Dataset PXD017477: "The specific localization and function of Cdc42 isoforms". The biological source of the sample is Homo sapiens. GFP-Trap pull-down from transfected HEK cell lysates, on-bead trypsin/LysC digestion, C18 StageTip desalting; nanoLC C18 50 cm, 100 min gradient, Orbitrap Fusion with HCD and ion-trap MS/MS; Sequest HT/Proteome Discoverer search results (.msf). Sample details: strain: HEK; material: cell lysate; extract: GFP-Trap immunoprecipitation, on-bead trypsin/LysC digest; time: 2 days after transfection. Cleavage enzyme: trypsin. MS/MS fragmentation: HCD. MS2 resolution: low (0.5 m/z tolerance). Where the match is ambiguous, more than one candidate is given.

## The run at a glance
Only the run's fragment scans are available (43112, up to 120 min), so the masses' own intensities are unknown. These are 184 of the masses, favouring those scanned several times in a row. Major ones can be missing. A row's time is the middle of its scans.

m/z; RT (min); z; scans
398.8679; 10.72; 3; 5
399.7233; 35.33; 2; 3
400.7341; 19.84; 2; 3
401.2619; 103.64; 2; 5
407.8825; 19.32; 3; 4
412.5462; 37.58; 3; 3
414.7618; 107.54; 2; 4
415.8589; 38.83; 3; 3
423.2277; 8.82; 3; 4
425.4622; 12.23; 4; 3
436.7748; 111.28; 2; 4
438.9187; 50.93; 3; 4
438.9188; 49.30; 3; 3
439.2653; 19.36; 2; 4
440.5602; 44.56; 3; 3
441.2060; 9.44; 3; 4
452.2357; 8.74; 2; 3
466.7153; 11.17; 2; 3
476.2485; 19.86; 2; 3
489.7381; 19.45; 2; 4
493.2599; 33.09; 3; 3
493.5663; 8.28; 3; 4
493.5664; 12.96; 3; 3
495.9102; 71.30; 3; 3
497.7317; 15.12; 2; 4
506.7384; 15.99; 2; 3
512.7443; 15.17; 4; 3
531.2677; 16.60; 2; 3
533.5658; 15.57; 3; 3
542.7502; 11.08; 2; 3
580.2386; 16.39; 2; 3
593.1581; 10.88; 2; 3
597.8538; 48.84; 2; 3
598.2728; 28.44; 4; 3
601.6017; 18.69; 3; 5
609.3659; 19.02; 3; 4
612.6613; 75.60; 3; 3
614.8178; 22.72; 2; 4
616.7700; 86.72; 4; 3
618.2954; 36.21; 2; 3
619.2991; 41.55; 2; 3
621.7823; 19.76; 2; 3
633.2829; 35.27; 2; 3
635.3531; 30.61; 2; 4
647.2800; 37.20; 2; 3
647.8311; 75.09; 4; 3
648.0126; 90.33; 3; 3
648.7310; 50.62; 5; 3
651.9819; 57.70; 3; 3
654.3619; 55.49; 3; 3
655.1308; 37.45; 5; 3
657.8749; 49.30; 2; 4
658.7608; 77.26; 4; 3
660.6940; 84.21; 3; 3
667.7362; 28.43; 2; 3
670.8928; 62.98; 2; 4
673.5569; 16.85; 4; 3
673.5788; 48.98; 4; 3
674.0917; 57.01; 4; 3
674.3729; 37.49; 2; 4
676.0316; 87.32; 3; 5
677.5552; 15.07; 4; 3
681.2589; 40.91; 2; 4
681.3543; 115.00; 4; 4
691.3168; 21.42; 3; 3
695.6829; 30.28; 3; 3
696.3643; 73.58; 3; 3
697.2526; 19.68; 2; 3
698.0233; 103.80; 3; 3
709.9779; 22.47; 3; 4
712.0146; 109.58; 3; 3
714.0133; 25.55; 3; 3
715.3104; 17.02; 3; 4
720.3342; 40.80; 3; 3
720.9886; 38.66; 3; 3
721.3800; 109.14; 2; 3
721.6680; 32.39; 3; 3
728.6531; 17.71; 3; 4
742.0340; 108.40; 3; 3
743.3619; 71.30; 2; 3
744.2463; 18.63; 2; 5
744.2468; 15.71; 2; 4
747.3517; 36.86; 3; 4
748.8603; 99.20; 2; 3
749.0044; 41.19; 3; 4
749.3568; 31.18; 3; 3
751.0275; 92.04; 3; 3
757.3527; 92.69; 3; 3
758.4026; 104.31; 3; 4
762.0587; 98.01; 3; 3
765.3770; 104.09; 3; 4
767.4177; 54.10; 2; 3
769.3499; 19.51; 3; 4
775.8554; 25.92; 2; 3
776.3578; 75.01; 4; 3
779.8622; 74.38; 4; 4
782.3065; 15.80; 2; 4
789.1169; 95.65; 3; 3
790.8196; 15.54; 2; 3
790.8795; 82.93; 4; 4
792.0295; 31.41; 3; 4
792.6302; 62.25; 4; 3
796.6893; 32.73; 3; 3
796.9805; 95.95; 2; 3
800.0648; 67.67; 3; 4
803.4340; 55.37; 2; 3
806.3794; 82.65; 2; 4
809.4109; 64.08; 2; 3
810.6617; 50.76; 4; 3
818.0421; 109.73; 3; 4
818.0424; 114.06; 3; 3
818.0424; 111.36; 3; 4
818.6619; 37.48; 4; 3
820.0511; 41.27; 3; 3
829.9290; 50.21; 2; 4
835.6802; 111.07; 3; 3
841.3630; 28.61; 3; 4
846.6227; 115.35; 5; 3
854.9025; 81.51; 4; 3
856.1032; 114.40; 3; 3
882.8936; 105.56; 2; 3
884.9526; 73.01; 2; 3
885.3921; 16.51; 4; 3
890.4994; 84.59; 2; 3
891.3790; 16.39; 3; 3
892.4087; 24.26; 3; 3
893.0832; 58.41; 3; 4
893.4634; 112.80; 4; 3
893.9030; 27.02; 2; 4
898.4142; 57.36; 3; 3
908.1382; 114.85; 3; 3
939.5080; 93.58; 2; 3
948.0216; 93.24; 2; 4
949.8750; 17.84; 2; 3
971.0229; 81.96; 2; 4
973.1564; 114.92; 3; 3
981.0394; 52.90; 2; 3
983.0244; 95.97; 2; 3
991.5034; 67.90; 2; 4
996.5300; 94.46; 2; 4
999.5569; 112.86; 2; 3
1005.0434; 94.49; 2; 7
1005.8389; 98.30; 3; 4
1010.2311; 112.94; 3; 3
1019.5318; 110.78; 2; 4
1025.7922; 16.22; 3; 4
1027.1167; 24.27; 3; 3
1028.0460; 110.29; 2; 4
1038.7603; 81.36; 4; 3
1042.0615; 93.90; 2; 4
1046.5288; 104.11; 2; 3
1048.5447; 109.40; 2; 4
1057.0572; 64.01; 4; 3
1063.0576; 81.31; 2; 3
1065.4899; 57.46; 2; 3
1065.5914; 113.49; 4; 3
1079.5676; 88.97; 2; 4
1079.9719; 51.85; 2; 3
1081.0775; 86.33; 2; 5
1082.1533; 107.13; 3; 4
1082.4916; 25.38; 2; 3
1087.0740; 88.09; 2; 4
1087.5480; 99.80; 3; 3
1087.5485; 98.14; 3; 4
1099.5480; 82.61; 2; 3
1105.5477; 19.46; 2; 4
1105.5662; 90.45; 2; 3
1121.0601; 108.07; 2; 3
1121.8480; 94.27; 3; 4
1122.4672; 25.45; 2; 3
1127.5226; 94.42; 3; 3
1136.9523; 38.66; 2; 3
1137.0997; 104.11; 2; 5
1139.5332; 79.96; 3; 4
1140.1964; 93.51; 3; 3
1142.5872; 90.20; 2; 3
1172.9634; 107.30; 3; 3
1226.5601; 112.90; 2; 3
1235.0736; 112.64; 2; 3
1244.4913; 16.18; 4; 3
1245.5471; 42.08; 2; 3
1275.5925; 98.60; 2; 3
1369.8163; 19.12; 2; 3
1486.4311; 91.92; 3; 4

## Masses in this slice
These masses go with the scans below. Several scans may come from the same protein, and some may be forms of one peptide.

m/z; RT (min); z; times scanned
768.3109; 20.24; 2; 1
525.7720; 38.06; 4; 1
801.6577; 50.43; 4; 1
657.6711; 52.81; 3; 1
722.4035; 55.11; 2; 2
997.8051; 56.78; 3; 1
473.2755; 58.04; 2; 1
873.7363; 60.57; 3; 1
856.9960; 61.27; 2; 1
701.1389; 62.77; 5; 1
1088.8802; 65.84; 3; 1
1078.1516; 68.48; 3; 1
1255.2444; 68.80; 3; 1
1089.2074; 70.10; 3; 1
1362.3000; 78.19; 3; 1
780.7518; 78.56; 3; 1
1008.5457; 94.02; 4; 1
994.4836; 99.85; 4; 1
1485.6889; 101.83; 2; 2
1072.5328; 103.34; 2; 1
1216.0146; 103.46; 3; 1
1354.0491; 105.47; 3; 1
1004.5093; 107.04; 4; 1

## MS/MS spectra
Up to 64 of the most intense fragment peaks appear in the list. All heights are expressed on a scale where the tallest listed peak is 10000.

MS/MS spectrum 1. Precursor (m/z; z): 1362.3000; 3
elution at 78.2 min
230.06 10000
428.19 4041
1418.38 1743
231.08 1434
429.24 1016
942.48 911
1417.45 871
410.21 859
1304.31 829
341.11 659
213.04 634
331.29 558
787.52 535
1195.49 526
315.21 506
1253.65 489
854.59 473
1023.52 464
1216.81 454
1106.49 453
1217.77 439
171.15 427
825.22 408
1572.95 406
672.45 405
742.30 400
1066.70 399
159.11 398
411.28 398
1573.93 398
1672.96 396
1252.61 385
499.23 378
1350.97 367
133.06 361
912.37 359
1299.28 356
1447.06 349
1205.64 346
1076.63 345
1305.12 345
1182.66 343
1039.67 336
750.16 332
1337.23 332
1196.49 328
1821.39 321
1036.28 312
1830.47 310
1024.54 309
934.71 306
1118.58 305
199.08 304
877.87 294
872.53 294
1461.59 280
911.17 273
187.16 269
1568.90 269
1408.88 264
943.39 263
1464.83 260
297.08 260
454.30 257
Peak annotations: 133.06 = y1, 230.06 = y2, 315.21 = b2, 331.29 = y3, 410.21 = y4-H2O, 428.19 = y4, 499.23 = y5, 672.45 = b5, 742.30 = y8, 787.52 = b6, 942.48 = y10, 943.39 = y10 iso1, 1023.52 = y11-H2O, 1039.67 = b19^2+, 1195.49 = y13, 1196.49 = y13 iso1, 1252.61 = y14, 1304.31 = b24^2+, 1417.45 = b26^2+
Interpretation: WQNKDDQGSTVGNGDQHPLGLDEDLLGPGVAEGEGAPTPN [0.90]
Protein: Phosphatidylserine synthase 2 (PTDSS2, Q9BVG9)

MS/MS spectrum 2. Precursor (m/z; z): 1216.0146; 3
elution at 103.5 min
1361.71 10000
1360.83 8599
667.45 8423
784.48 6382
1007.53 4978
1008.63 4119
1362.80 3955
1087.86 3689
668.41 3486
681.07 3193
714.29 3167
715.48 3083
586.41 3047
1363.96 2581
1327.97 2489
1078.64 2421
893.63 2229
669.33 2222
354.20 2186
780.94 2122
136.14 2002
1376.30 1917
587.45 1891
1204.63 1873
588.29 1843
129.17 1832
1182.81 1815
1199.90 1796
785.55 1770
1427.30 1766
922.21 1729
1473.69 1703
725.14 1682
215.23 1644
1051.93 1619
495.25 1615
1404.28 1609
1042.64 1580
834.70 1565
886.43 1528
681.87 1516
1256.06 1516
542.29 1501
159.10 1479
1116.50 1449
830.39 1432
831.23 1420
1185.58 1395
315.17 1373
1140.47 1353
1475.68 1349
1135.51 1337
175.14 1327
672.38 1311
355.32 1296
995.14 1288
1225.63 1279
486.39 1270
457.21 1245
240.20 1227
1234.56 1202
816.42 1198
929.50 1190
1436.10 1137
Peak annotations: 129.17 = y1-H2O, 215.23 = b2, 667.45 = y7, 668.41 = y7 iso1, 681.07 = y15^2+, 780.94 = b16^2+, 830.39 = b17^2+ or y19^2+, 922.21 = y21^2+, 1007.53 = y11, 1042.64 = b23-H2O^2+, 1051.93 = b23^2+, 1078.64 = y12, 1360.83 = y15, 1473.69 = y16
Interpretation: TIEGLRGPPPSGIATLVSGIAGGAIPGQAPGSVPGPGLVK [0.90]
Protein: Isoform 3 of Dynactin subunit 1 (DCTN1, Q14203-3)

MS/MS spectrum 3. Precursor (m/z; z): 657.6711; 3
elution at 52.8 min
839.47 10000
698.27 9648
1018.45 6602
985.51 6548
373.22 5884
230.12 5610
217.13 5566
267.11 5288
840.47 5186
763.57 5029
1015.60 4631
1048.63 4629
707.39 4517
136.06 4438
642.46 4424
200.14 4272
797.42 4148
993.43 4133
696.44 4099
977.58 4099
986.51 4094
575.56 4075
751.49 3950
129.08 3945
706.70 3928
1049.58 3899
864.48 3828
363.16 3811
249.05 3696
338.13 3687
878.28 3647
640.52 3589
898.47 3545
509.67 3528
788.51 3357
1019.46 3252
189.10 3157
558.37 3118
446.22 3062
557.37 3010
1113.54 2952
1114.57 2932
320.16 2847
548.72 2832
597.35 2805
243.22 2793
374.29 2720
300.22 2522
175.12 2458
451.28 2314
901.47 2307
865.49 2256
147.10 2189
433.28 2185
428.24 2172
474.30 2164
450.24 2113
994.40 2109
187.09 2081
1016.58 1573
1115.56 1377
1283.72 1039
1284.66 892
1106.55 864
Peak annotations: 175.12 = y1, 189.10 = a2, 217.13 = b2, 300.22 = b3-H2O, 428.24 = b4-H2O, 446.22 = b4, 509.67 = y14^3+, 557.37 = y10^2+, 597.35 = y5, 642.46 = y12^2+, 698.27 = y6, 706.70 = y13^2+, 763.57 = y14^2+, 797.42 = y7, 878.28 = y16^2+, 898.47 = y8, 985.51 = y9, 1113.54 = y10, 1283.72 = y12, 1284.66 = y12 iso1
Interpretation: LCTQLEGLQSTVTGHVER [0.90]
Protein: Enhancer of mRNA-decapping protein 4 (EDC4, Q6P2E9)

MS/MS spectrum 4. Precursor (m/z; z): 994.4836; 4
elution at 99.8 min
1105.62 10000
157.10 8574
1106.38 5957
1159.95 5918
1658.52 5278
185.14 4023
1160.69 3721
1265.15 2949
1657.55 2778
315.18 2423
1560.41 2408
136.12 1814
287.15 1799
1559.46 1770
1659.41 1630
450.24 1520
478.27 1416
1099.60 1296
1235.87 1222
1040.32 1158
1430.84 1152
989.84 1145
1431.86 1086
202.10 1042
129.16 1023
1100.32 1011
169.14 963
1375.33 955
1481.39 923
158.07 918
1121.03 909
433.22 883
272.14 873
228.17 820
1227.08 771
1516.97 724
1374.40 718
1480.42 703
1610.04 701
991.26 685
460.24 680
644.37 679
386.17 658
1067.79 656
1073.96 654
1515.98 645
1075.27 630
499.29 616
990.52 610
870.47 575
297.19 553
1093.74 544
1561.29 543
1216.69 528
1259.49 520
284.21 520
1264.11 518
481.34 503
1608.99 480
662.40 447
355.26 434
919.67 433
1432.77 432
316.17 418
Peak annotations: -
Interpretation: no confident match

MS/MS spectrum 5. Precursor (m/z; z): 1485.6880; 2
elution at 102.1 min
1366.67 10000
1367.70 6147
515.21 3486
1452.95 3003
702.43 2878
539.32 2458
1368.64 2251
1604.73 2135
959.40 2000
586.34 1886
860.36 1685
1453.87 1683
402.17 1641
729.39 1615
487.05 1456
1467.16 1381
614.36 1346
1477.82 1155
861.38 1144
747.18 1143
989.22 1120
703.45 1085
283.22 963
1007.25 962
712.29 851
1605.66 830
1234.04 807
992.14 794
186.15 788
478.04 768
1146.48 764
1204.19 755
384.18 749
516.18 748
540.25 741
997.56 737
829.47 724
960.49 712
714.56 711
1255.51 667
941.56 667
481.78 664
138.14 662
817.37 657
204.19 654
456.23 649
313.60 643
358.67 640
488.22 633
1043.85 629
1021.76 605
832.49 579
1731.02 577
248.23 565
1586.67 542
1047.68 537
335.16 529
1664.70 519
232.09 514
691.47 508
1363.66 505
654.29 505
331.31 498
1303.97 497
Peak annotations: 331.31 = b4, 384.18 = b5-H2O, 402.17 = b5, 515.21 = b6, 516.18 = b6 iso1, 539.32 = y5, 540.25 = y5 iso1, 586.34 = a7, 614.36 = b7, 702.43 = y6, 703.45 = y6 iso1, 712.29 = b8-NH3, 729.39 = b8, 817.37 = y7, 832.49 = a9, 860.36 = b9, 861.38 = b9 iso1, 959.40 = b10, 960.49 = b10 iso1, 997.56 = y18-H2O^2+, 1366.67 = y12, 1367.70 = y12 iso1, 1586.67 = b16-H2O, 1604.73 = b16, 1605.66 = b16 iso1
Interpretation: SGDAAIVDMVP[+15.9949]GKPM[+15.9949]CVESFSDYPPLGR [0.75]; SGDAAIVDM[+15.9949]VPGKPM[+15.9949]CVESFSDYPPLGR [0.10]
The site of the modification is ambiguous.
Protein: Elongation factor 1-alpha 1 (EEF1A1, P68104) (or a close relative)

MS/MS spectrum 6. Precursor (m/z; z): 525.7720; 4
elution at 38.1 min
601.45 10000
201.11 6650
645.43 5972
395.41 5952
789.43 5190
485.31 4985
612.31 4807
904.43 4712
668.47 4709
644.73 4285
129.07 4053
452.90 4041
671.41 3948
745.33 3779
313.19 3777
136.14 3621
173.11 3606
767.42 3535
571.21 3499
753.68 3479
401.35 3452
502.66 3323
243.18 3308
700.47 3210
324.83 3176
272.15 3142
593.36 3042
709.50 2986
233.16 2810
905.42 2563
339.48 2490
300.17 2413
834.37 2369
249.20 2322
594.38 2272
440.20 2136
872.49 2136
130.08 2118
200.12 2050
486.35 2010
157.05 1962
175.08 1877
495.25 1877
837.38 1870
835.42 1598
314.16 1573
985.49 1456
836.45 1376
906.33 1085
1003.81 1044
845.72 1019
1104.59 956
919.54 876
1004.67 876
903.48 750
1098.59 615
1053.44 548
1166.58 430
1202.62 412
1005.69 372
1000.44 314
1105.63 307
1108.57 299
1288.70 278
Peak annotations: 157.05 = y1-H2O or b3^2+, 175.08 = y1, 200.12 = b2, 313.19 = b3, 401.35 = y10^3+, 440.20 = y3, 452.90 = y7^2+, 495.25 = b5-H2O, 601.45 = y10^2+, 612.31 = b6, 644.73 = y11^2+, 668.47 = y5, 709.50 = y12^2+, 745.33 = y13^2+, 767.42 = y6, 837.38 = y15-NH3^2+ or y15-H2O^2+, 845.72 = y15^2+, 904.43 = y7, 905.42 = y7 iso1, 985.49 = y8-H2O, 1104.59 = y9, 1105.63 = y9 iso1, 1288.70 = y11
Interpretation: QALPCVAESPTVHVEVHQR [0.90]
Protein: Pachytene checkpoint protein 2 homolog (TRIP13, Q15645)

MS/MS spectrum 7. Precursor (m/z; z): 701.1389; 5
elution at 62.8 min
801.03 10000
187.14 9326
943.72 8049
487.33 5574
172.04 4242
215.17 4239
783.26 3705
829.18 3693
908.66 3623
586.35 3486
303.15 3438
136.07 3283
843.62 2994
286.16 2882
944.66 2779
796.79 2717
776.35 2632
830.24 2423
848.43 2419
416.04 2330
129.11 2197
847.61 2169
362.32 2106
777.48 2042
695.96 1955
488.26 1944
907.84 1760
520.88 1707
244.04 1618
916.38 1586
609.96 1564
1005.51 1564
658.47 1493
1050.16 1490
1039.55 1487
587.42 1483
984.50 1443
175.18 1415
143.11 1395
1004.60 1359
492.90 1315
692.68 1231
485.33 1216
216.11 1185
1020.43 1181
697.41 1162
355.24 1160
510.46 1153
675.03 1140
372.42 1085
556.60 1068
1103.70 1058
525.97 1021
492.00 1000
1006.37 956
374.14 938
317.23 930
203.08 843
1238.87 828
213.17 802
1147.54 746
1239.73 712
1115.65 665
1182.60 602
Peak annotations: 136.07 = imm(Y), 172.04 = b2, 175.18 = y1, 286.16 = b3-NH3, 303.15 = b3, 317.23 = y3, 362.32 = y7^2+, 374.14 = b4, 487.33 = y5, 488.26 = y5 iso1, 492.90 = y9^2+, 586.35 = y6, 587.42 = y6 iso1, 609.96 = y11^2+, 916.38 = y25^3+, 984.50 = y9, 1115.65 = y10
Interpretation: NGMAIIRPPGHHAQHSLMDGYCMFNHVAVAAR [0.90]
Protein: Protein deacetylase HDAC6 (HDAC6, Q9UBN7)

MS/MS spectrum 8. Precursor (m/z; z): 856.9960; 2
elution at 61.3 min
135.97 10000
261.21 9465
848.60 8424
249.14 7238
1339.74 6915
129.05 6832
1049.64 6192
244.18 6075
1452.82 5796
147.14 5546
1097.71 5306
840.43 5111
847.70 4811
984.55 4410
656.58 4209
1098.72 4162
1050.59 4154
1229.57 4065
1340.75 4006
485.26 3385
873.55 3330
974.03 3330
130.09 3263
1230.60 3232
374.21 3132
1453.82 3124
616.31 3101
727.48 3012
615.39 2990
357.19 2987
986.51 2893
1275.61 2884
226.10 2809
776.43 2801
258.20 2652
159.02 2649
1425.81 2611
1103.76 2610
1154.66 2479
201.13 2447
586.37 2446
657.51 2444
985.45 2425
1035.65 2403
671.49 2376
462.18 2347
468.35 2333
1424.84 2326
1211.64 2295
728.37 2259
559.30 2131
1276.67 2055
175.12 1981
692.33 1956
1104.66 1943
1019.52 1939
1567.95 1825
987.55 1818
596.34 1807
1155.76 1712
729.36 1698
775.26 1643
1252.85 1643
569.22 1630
Peak annotations: 129.05 = y1-H2O, 147.14 = y1, 261.21 = y2, 357.19 = y3-NH3, 374.21 = y3, 468.35 = b4, 559.30 = y5, 596.34 = b5, 616.31 = y6, 727.48 = b6, 840.43 = b7, 847.70 = p-H2O^2+, 873.55 = y9, 984.55 = b9, 985.45 = b9 iso1, 986.51 = y10, 987.55 = y10 iso1, 1097.71 = b10, 1098.72 = b10 iso1, 1154.66 = b11, 1155.76 = b11 iso1, 1211.64 = b12, 1339.74 = b13, 1340.75 = b13 iso1, 1424.84 = a14, 1425.81 = y14-H2O, 1452.82 = b14, 1453.82 = b14 iso1
Interpretation: IRVVQMLGSLGGQINK [0.99]
Protein: DNA-dependent protein kinase catalytic subunit (PRKDC, P78527)

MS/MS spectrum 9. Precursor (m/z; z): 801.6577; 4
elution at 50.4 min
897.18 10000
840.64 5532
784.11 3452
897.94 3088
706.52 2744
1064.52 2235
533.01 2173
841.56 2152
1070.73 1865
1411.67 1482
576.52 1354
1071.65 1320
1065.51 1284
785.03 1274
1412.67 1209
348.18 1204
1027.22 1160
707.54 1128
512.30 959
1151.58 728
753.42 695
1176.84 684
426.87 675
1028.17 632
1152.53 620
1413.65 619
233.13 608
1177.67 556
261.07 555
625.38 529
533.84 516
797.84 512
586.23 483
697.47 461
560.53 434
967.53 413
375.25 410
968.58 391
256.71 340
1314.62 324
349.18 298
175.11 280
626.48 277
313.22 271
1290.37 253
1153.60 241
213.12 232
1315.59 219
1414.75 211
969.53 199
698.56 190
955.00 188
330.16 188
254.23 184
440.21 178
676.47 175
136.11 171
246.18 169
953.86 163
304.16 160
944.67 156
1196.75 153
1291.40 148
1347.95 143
Peak annotations: 136.11 = imm(Y), 175.11 = y1, 254.23 = b2, 256.71 = y4^2+, 304.16 = y2, 313.22 = y5^2+, 348.18 = b6^2+, 375.25 = y3, 426.87 = y7^2+, 512.30 = y4, 533.01 = y9^2+, 576.52 = y10^2+, 625.38 = y5, 626.48 = y5 iso1, 706.52 = y12^2+, 753.42 = y6, 784.11 = b13^2+, 840.64 = b14^2+, 897.18 = b15^2+, 967.53 = y8, 1027.22 = b17^2+, 1064.52 = y9, 1065.51 = y9 iso1, 1070.73 = b18^2+, 1151.58 = y10, 1152.53 = y10 iso1, 1176.84 = b20^2+, 1290.37 = b22^2+, 1314.62 = y11, 1315.59 = y11 iso1, 1411.67 = y12, 1412.67 = y12 iso1
Interpretation: RPEIPTEQSREENLIPYSPDVQIHAER [0.99]
Protein: ER membrane protein complex subunit 1 (EMC1, Q8N766)

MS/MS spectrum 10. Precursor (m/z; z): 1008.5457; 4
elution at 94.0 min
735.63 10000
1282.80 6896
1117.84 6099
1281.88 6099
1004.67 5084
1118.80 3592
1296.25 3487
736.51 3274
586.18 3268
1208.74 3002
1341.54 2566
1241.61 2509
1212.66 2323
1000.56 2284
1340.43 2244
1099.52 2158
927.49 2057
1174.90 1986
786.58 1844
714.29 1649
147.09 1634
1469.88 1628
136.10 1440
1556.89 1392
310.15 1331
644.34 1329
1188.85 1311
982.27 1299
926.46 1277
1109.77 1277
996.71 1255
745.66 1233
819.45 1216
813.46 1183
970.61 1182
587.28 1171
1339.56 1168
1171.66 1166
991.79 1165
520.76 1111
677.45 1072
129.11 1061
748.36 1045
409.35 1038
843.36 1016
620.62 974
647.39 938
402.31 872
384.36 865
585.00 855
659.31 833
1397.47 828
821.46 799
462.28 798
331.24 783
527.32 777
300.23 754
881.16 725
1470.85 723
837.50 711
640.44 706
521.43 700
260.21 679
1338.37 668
Peak annotations: -
Interpretation: unknown

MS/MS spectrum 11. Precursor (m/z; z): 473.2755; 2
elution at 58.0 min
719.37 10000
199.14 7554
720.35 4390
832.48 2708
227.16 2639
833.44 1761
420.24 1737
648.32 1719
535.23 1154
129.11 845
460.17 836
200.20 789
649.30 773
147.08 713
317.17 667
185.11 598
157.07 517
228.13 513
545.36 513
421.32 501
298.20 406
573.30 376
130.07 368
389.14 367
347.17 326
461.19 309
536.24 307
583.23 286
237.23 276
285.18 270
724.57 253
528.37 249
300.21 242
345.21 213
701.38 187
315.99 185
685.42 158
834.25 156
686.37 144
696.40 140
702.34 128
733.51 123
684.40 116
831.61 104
Peak annotations: 129.11 = y1-H2O, 147.08 = y1, 199.14 = a2, 227.16 = b2, 298.20 = b3, 300.21 = y3-NH3, 317.17 = y3, 420.24 = y4, 421.32 = y4 iso1, 535.23 = y5, 536.24 = y5 iso1, 648.32 = y6, 649.30 = y6 iso1, 686.37 = b7, 701.38 = y7-H2O, 719.37 = y7, 720.35 = y7 iso1, 832.48 = y8, 833.44 = y8 iso1
Interpretation: ILALDCGLK [0.90]
Protein: Multifunctional protein CAD (CAD, P27708)

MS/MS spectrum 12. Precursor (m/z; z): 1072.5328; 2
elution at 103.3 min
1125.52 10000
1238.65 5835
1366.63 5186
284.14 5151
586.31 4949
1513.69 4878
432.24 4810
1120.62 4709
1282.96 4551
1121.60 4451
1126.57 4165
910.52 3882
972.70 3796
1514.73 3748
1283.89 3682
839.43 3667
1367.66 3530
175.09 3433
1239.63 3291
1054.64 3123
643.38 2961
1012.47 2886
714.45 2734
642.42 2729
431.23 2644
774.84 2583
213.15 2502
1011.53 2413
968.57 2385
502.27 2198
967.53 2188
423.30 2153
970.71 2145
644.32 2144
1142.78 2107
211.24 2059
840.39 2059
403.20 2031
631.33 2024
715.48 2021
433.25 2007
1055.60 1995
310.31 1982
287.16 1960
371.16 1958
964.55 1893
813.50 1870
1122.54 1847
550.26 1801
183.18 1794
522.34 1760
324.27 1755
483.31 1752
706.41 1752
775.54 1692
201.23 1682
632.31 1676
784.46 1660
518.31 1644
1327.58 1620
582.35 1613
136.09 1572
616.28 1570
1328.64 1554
Peak annotations: 136.09 = imm(Y), 175.09 = y1, 183.18 = b2-H2O, 201.23 = b2, 582.35 = y4, 631.33 = b6, 839.43 = y7, 840.39 = y7 iso1, 910.52 = y8, 972.70 = y17^2+, 1011.53 = y9, 1125.52 = y10, 1126.57 = y10 iso1, 1238.65 = y11, 1239.63 = y11 iso1, 1366.63 = y12, 1367.66 = y12 iso1, 1513.69 = y13, 1514.73 = y13 iso1
Interpretation: ISPDAFFQINTAGAEMLYR [0.99]
Protein: tRNA (uracil-5-)-methyltransferase homolog B (TRMT2B, Q96GJ1)

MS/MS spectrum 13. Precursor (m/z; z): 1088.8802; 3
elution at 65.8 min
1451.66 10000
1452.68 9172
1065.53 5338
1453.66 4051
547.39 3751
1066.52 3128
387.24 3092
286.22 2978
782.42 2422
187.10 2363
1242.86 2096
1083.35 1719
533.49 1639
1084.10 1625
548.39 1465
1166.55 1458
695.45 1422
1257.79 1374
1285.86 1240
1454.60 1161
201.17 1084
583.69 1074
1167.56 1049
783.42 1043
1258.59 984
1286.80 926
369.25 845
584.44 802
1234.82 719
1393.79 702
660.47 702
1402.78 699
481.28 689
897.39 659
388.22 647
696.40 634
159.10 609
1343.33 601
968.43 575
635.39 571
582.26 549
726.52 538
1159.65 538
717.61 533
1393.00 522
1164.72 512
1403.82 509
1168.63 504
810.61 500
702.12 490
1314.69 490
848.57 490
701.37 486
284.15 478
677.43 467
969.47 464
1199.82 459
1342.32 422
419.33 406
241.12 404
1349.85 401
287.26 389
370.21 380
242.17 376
Peak annotations: 286.22 = y2-NH3, 387.24 = y6^2+, 481.28 = b5, 547.39 = y4, 548.39 = y4 iso1, 660.47 = y5, 677.43 = b7-H2O, 695.45 = b7, 696.40 = b7 iso1, 702.12 = y12^2+, 782.42 = b8, 783.42 = b8 iso1, 1083.35 = p-H2O^3+, 1159.65 = y10, 1257.79 = y11-NH3, 1258.59 = y11-NH3 iso1, 1285.86 = y23^2+, 1342.32 = y24^2+, 1393.00 = y25^2+, 1402.78 = y12, 1403.82 = y12 iso1
Interpretation: PGPTQTLSPNGENNNDIIQDNNGTIIPFRK [0.90]
Protein: Microtubule-associated protein RP/EB family member 2 (MAPRE2, Q15555)

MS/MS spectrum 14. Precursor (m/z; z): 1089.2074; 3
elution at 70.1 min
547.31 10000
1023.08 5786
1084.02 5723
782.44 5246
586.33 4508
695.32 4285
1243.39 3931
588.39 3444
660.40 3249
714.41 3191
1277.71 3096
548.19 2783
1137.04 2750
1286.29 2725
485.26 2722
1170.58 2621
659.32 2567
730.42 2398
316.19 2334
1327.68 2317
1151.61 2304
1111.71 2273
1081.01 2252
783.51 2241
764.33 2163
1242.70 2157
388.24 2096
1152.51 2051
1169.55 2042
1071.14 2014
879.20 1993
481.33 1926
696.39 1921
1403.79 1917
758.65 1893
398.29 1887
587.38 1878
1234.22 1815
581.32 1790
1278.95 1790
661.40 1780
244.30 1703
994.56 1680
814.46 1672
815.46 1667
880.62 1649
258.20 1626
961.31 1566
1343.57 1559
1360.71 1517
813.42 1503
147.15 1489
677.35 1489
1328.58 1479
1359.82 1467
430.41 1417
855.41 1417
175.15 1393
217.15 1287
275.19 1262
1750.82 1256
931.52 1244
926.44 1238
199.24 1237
Peak annotations: 147.15 = y1, 481.33 = b5, 547.31 = y4, 548.19 = y4 iso1, 660.40 = y5, 661.40 = y5 iso1, 677.35 = b7-H2O, 695.32 = b7, 696.39 = b7 iso1, 764.33 = b8-H2O, 782.44 = b8, 783.51 = b8 iso1, 931.52 = y8, 1137.04 = y20^2+, 1151.61 = a12, 1242.70 = y22^2+, 1286.29 = y23^2+, 1403.79 = y12
Interpretation: PGPTQTLSPNGENNNDIIQDNN[Deamidated]GTIIPFRK [0.30]
Protein: Microtubule-associated protein RP/EB family member 2 (MAPRE2, Q15555), if the peptide is right

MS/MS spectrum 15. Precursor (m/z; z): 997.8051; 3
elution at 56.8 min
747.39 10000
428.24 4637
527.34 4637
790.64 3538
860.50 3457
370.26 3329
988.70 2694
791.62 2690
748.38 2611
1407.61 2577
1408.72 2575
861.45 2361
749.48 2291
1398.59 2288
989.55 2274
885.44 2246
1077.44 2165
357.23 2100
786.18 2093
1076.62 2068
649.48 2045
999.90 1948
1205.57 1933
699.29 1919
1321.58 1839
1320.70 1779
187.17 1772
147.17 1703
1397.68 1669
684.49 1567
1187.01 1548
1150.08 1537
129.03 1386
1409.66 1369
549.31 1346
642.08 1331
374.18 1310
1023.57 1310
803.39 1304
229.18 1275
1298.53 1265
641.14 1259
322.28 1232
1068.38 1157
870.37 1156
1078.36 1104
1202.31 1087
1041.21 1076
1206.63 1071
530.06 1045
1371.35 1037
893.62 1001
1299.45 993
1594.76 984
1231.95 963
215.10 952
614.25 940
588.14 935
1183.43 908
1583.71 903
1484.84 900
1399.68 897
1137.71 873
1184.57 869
Peak annotations: 129.03 = y1-H2O, 147.17 = y1, 370.26 = b3, 374.18 = y7^2+, 549.31 = y5, 699.29 = b12^2+, 747.39 = y7, 748.38 = y7 iso1, 860.50 = y8, 861.45 = y8 iso1, 893.62 = b16^2+, 989.55 = y9, 1068.38 = b9, 1076.62 = y10, 1183.43 = b10, 1205.57 = y11, 1206.63 = y11 iso1, 1298.53 = b11, 1299.45 = b11 iso1, 1320.70 = y12, 1321.58 = y12 iso1, 1397.68 = b12, 1407.61 = y13, 1408.72 = y13 iso1, 1583.71 = b14
Interpretation: VNRPGWNEDDDVSVSDESELPTSTTLK selected as M+1 [0.99]
Protein: Myotubularin-related protein 13 (SBF2, Q86WG5)

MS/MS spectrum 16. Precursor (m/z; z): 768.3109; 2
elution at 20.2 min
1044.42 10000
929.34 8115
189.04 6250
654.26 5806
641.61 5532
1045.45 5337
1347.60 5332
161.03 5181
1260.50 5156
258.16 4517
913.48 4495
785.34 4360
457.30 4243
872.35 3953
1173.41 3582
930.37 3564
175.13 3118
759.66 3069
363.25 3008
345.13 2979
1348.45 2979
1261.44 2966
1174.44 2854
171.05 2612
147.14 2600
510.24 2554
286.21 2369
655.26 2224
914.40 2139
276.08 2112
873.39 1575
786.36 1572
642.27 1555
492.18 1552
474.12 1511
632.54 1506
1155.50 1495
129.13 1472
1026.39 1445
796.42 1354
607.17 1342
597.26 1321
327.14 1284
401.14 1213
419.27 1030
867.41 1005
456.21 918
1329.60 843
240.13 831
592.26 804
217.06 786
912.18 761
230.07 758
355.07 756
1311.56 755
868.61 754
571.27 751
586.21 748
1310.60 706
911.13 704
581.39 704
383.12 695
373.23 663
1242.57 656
Peak annotations: -
Interpretation: no confident match

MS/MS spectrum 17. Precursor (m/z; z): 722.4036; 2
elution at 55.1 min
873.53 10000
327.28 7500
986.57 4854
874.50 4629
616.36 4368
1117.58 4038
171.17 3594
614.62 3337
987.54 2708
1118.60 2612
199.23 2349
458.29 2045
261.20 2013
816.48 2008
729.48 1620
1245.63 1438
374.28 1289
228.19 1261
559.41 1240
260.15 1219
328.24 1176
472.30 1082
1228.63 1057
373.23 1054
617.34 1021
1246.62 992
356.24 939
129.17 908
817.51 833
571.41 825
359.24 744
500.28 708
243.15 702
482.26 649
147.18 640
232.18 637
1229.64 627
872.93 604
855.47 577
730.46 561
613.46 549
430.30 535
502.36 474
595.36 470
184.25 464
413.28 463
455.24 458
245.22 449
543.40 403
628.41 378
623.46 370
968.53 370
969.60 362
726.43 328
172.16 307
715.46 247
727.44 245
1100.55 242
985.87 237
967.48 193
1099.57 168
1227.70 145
Against scan 8, this peptide measures about 269.18 Da lighter. Shared peaks include that scan's y1, y2, y3, y5, y6, y9 and y10. Moved by the same mass: that scan's b4 to 199.23 (b2 here), b5 to 327.28 (b3 here), b6 to 458.29 (b4 here), b7 to 571.41 (b5 here), b9 to 715.46 (b7 here).
Peak annotations: 129.17 = y1-H2O, 147.18 = y1, 171.17 = a2, 199.23 = b2, 243.15 = y2-H2O, 261.20 = y2, 327.28 = b3, 356.24 = y3-H2O, 374.28 = y3, 430.30 = a4, 458.29 = b4, 502.36 = y4, 543.40 = a5, 559.41 = y5, 571.41 = b5, 614.62 = y12-H2O^2+, 616.36 = y6, 617.34 = y6 iso1, 623.46 = y12^2+, 628.41 = b6, 715.46 = b7, 729.48 = y7, 730.46 = y7 iso1, 816.48 = y8, 817.51 = y8 iso1, 855.47 = y9-H2O, 873.53 = y9, 874.50 = y9 iso1, 968.53 = y10-H2O, 986.57 = y10, 987.54 = y10 iso1, 1099.57 = y11-H2O, 1100.55 = y11-NH3, 1117.58 = y11, 1118.60 = y11 iso1, 1227.70 = y12-H2O, 1228.63 = y12-NH3, 1229.64 = y12-NH3 iso1, 1245.63 = y12, 1246.62 = y12 iso1
Interpretation: VVQMLGSLGGQINK [0.99]
Protein: DNA-dependent protein kinase catalytic subunit (PRKDC, P78527)

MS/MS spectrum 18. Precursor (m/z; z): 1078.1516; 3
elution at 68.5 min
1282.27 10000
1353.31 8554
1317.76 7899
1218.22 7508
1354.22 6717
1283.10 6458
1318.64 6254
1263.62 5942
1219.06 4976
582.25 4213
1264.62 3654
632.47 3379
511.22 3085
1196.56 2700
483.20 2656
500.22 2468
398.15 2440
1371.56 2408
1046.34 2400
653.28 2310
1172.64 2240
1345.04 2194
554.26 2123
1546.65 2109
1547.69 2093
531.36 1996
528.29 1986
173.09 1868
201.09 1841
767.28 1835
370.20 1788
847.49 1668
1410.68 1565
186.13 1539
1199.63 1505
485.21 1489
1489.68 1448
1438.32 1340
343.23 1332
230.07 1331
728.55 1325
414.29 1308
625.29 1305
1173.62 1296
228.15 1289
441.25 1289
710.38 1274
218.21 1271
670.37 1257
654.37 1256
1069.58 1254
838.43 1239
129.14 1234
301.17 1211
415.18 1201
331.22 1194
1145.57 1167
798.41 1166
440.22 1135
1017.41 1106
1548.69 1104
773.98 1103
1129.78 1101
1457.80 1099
Peak annotations: 129.14 = y1-H2O, 186.13 = b2, 201.09 = y2-NH3, 218.21 = y2, 301.17 = b3, 331.22 = y3, 398.15 = b5-NH3, 500.22 = a6, 511.22 = b6-NH3, 528.29 = b6, 531.36 = y5, 582.25 = b7-NH3, 632.47 = y12^2+, 653.28 = b8-NH3, 654.37 = b8-NH3 iso1, 670.37 = b8, 798.41 = b10, 847.49 = y8, 1069.58 = a13, 1218.22 = y23^2+, 1263.62 = y12, 1264.62 = y12 iso1, 1282.27 = y25^2+, 1317.76 = y26^2+, 1353.31 = y27^2+, 1438.32 = y29^2+, 1457.80 = y30-H2O^2+, 1489.68 = y14, 1546.65 = y15, 1547.69 = y15 iso1
Interpretation: ANDGGLAAGAPAMHMASYGPEPCTDNSDSLIAK [0.90]
Protein: A-kinase anchor protein 8 (AKAP8, O43823)

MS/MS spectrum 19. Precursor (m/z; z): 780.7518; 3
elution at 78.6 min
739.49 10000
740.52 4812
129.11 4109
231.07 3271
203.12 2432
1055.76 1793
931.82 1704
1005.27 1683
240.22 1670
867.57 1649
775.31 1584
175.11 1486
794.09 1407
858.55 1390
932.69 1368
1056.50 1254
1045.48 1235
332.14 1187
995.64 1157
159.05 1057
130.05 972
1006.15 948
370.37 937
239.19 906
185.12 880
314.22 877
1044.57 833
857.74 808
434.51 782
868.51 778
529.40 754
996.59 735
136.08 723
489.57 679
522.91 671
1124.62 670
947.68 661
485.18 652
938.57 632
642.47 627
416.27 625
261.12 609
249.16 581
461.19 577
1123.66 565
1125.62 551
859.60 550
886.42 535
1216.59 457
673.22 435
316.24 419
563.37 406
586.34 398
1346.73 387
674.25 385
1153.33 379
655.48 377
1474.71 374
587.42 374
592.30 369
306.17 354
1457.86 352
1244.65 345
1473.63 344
Peak annotations: 159.05 = imm(W), 175.11 = y1, 203.12 = a2, 231.07 = b2, 240.22 = b4^2+, 332.14 = b3, 370.37 = y6^2+, 416.27 = y3, 434.51 = y7^2+, 461.19 = b4-H2O, 529.40 = y4, 642.47 = y5, 673.22 = b10^2+, 739.49 = y6, 740.52 = y6 iso1, 794.09 = y12^2+, 857.74 = y13^2+, 867.57 = y7, 868.51 = y7 iso1, 931.82 = y14^2+, 995.64 = y8, 996.59 = y8 iso1, 1005.27 = y15^2+, 1055.76 = y16^2+, 1124.62 = y9, 1125.62 = y9 iso1, 1216.59 = b9, 1457.86 = y11, 1473.63 = b11, 1474.71 = b11 iso1
Interpretation: TETFFKEFWEQKPLLIQR [0.99]
Protein: Ribosomal oxygenase 2 (RIOX2, Q8IUF8)

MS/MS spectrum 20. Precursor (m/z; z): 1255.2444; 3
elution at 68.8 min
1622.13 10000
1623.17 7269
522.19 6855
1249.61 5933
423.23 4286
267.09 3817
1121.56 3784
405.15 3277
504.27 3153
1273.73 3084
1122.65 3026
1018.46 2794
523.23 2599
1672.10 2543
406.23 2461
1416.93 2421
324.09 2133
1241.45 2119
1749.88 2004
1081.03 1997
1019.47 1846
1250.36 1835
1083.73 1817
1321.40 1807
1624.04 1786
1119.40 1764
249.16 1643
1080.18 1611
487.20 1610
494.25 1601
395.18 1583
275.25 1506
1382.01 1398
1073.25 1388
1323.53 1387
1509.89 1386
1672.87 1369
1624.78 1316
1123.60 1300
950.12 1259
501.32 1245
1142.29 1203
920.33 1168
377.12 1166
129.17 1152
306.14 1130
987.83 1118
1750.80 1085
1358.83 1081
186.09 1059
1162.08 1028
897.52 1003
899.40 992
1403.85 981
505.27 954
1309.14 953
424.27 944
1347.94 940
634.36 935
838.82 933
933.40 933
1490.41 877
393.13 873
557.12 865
Peak annotations: 129.17 = y1-H2O or y2-H2O^2+, 249.16 = b2-H2O, 267.09 = b2, 275.25 = y2, 306.14 = b3-H2O, 324.09 = b3, 395.18 = a4, 405.15 = b4-H2O, 423.23 = b4, 424.27 = b4 iso1, 494.25 = a5, 504.27 = b5-H2O, 505.27 = b5-H2O iso1, 522.19 = b5, 523.23 = b5 iso1, 634.36 = y5, 933.40 = b9, 1018.46 = y8, 1019.47 = y8 iso1, 1119.40 = y9, 1323.53 = y22^2+ or b24^2+, 1622.13 = y28^2+
Interpretation: EHGVVPQADNATPSERFEGPYTDFTPWTTEEQK [0.90]
Protein: DnaJ homolog subfamily C member 2 (DNAJC2, Q99543)

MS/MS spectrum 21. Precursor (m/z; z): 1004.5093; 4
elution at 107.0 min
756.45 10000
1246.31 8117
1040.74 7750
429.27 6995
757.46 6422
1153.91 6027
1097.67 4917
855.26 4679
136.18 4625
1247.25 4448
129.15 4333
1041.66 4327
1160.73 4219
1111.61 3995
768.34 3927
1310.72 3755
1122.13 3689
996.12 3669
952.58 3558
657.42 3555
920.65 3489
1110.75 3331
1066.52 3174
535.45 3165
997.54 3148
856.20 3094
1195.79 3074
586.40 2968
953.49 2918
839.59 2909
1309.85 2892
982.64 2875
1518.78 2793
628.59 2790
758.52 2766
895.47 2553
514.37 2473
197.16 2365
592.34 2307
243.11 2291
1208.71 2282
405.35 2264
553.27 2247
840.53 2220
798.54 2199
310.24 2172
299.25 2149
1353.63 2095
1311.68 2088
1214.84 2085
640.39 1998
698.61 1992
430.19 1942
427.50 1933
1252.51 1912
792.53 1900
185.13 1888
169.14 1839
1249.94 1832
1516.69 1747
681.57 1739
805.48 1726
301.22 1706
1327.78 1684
Peak annotations: 129.15 = y1-H2O, 136.18 = imm(Y), 243.11 = b2, 427.50 = b8^2+, 429.27 = y4, 430.19 = y4 iso1, 592.34 = y5, 640.39 = b6-NH3, 657.42 = b6, 756.45 = b7, 792.53 = y7, 952.58 = b9, 1040.74 = y18^2+, 1153.91 = y20^2+, 1208.71 = y21-H2O^2+, 1246.31 = y22^2+, 1309.85 = b12, 1353.63 = y24^2+, 1516.69 = y13
Interpretation: KNPFGLVPVLEN[+0.9840]SQGQLIYESAITCEYLDEAYPGKK [0.35]; KNPFGLVPVLENSQGQLIYESAITCEYLDEAYPGKK selected as M+1 [0.15]; KNPFGLVPVLENSQ[+0.9840]GQLIYESAITCEYLDEAYPGKK [0.05]
Protein: Glutathione S-transferase omega-1 (GSTO1, P78417), if the peptide is right

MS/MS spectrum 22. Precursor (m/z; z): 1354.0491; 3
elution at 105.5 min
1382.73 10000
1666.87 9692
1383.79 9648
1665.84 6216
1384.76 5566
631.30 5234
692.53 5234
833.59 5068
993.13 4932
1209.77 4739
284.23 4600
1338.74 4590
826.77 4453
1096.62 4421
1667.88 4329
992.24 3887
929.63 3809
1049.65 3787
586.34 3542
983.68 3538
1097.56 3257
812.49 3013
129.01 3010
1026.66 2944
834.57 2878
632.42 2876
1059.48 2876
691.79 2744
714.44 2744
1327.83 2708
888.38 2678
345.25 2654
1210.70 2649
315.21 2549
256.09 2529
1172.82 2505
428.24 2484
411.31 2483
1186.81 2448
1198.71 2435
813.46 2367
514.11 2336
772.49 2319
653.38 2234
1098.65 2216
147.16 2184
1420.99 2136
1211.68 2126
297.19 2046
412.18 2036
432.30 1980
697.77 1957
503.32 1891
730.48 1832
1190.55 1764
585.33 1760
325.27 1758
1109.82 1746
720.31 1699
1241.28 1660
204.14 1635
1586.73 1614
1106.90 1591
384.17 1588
Peak annotations: 129.01 = y1-H2O or b3^2+, 147.16 = y1, 297.19 = b4-NH3, 345.25 = y3, 411.31 = b5-NH3, 428.24 = b5, 432.30 = y4, 503.32 = y5, 631.30 = y6, 632.42 = y6 iso1, 653.38 = b7, 691.79 = y13^2+, 730.48 = y7, 826.77 = b17^2+, 833.59 = y15^2+, 929.63 = y9, 983.68 = b20-H2O^2+, 992.24 = b20^2+, 1096.62 = b12, 1097.56 = b12 iso1, 1172.82 = y11, 1209.77 = b13, 1210.70 = b13 iso1, 1382.73 = y13, 1383.79 = y13 iso1, 1665.84 = y15 or b32^2+
Interpretation: KGAGNPQASTLALQSNITQCLLGQPWPLNEAQVQASVVK [0.90]
Protein: Treacle protein (TCOF1, Q13428)

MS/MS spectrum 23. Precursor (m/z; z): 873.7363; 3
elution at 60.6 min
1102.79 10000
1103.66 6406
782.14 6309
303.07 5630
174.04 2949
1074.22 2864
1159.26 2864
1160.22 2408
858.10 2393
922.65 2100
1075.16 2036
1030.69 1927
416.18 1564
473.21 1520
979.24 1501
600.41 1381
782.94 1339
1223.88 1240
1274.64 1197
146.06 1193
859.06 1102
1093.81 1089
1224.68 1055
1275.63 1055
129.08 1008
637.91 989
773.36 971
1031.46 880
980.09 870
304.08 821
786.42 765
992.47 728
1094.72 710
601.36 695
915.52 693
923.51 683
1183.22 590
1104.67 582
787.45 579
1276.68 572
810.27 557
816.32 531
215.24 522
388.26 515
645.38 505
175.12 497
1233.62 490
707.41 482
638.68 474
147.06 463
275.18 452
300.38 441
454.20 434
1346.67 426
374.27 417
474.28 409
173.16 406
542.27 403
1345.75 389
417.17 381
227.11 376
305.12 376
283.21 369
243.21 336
Peak annotations: 129.08 = y1-H2O, 146.06 = a1, 174.04 = b1, 303.07 = b2, 374.27 = y3, 388.26 = a3, 416.18 = b3, 417.17 = b3 iso1, 473.21 = b4, 474.28 = b4 iso1, 542.27 = b5-H2O, 600.41 = y5, 601.36 = y5 iso1, 773.36 = y22^3+, 786.42 = y7, 858.10 = y16^2+, 915.52 = y8, 922.65 = y17^2+, 979.24 = y18^2+, 1030.69 = y19^2+, 1074.22 = y20^2+, 1102.79 = y21^2+, 1159.26 = y22^2+, 1223.88 = y23^2+
Interpretation: [+42.0106]-MELGSCLEGGREAAEEEGEPEVKK [0.90]
Protein: Tyrosyl-DNA phosphodiesterase 2 (TDP2, O95551)

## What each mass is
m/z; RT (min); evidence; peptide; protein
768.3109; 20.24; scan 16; unlabelled; -
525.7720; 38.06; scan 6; QALPCVAESPTVHVEVHQR; TRIP13
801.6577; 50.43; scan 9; RPEIPTEQSREENLIPYSPDVQIHAER; EMC1
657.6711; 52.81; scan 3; LCTQLEGLQSTVTGHVER; EDC4
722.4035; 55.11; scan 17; VVQMLGSLGGQINK; PRKDC
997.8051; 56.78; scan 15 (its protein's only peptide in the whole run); VNRPGWNEDDDVSVSDESELPTSTTLK selected as M+1; SBF2 (rests on one peptide)
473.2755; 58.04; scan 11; ILALDCGLK; CAD
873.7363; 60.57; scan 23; [+42.0106]-MELGSCLEGGREAAEEEGEPEVKK; TDP2
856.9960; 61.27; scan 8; IRVVQMLGSLGGQINK; PRKDC
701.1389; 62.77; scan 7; NGMAIIRPPGHHAQHSLMDGYCMFNHVAVAAR; HDAC6
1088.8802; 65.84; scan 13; PGPTQTLSPNGENNNDIIQDNNGTIIPFRK; MAPRE2
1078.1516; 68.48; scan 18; ANDGGLAAGAPAMHMASYGPEPCTDNSDSLIAK; AKAP8
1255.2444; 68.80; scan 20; EHGVVPQADNATPSERFEGPYTDFTPWTTEEQK; DNAJC2
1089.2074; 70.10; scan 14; PGPTQTLSPNGENNNDIIQDNN[Deamidated]GTIIPFRK (only a guess); MAPRE2, if the peptide is right
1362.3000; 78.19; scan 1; WQNKDDQGSTVGNGDQHPLGLDEDLLGPGVAEGEGAPTPN; PTDSS2
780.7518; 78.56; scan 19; TETFFKEFWEQKPLLIQR; RIOX2
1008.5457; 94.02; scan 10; unlabelled; -
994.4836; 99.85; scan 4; unlabelled; -
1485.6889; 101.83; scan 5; SGDAAIVDMVP[+15.9949]GKPM[+15.9949]CVESFSDYPPLGR (site uncertain); EEF1A1 (or a close relative)
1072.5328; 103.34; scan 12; ISPDAFFQINTAGAEMLYR; TRMT2B
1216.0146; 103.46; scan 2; TIEGLRGPPPSGIATLVSGIAGGAIPGQAPGSVPGPGLVK; DCTN1
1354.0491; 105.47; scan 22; KGAGNPQASTLALQSNITQCLLGQPWPLNEAQVQASVVK; TCOF1
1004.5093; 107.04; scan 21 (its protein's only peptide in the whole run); KNPFGLVPVLEN[+0.9840]SQGQLIYESAITCEYLDEAYPGKK (only a guess); GSTO1, if the peptide is right (rests on one peptide)

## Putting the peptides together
- Scans 8 and 17: 2 peptides of DNA-dependent protein kinase catalytic subunit (PRKDC, P78527). These scans cover residues 853-868 of its 4128 residues.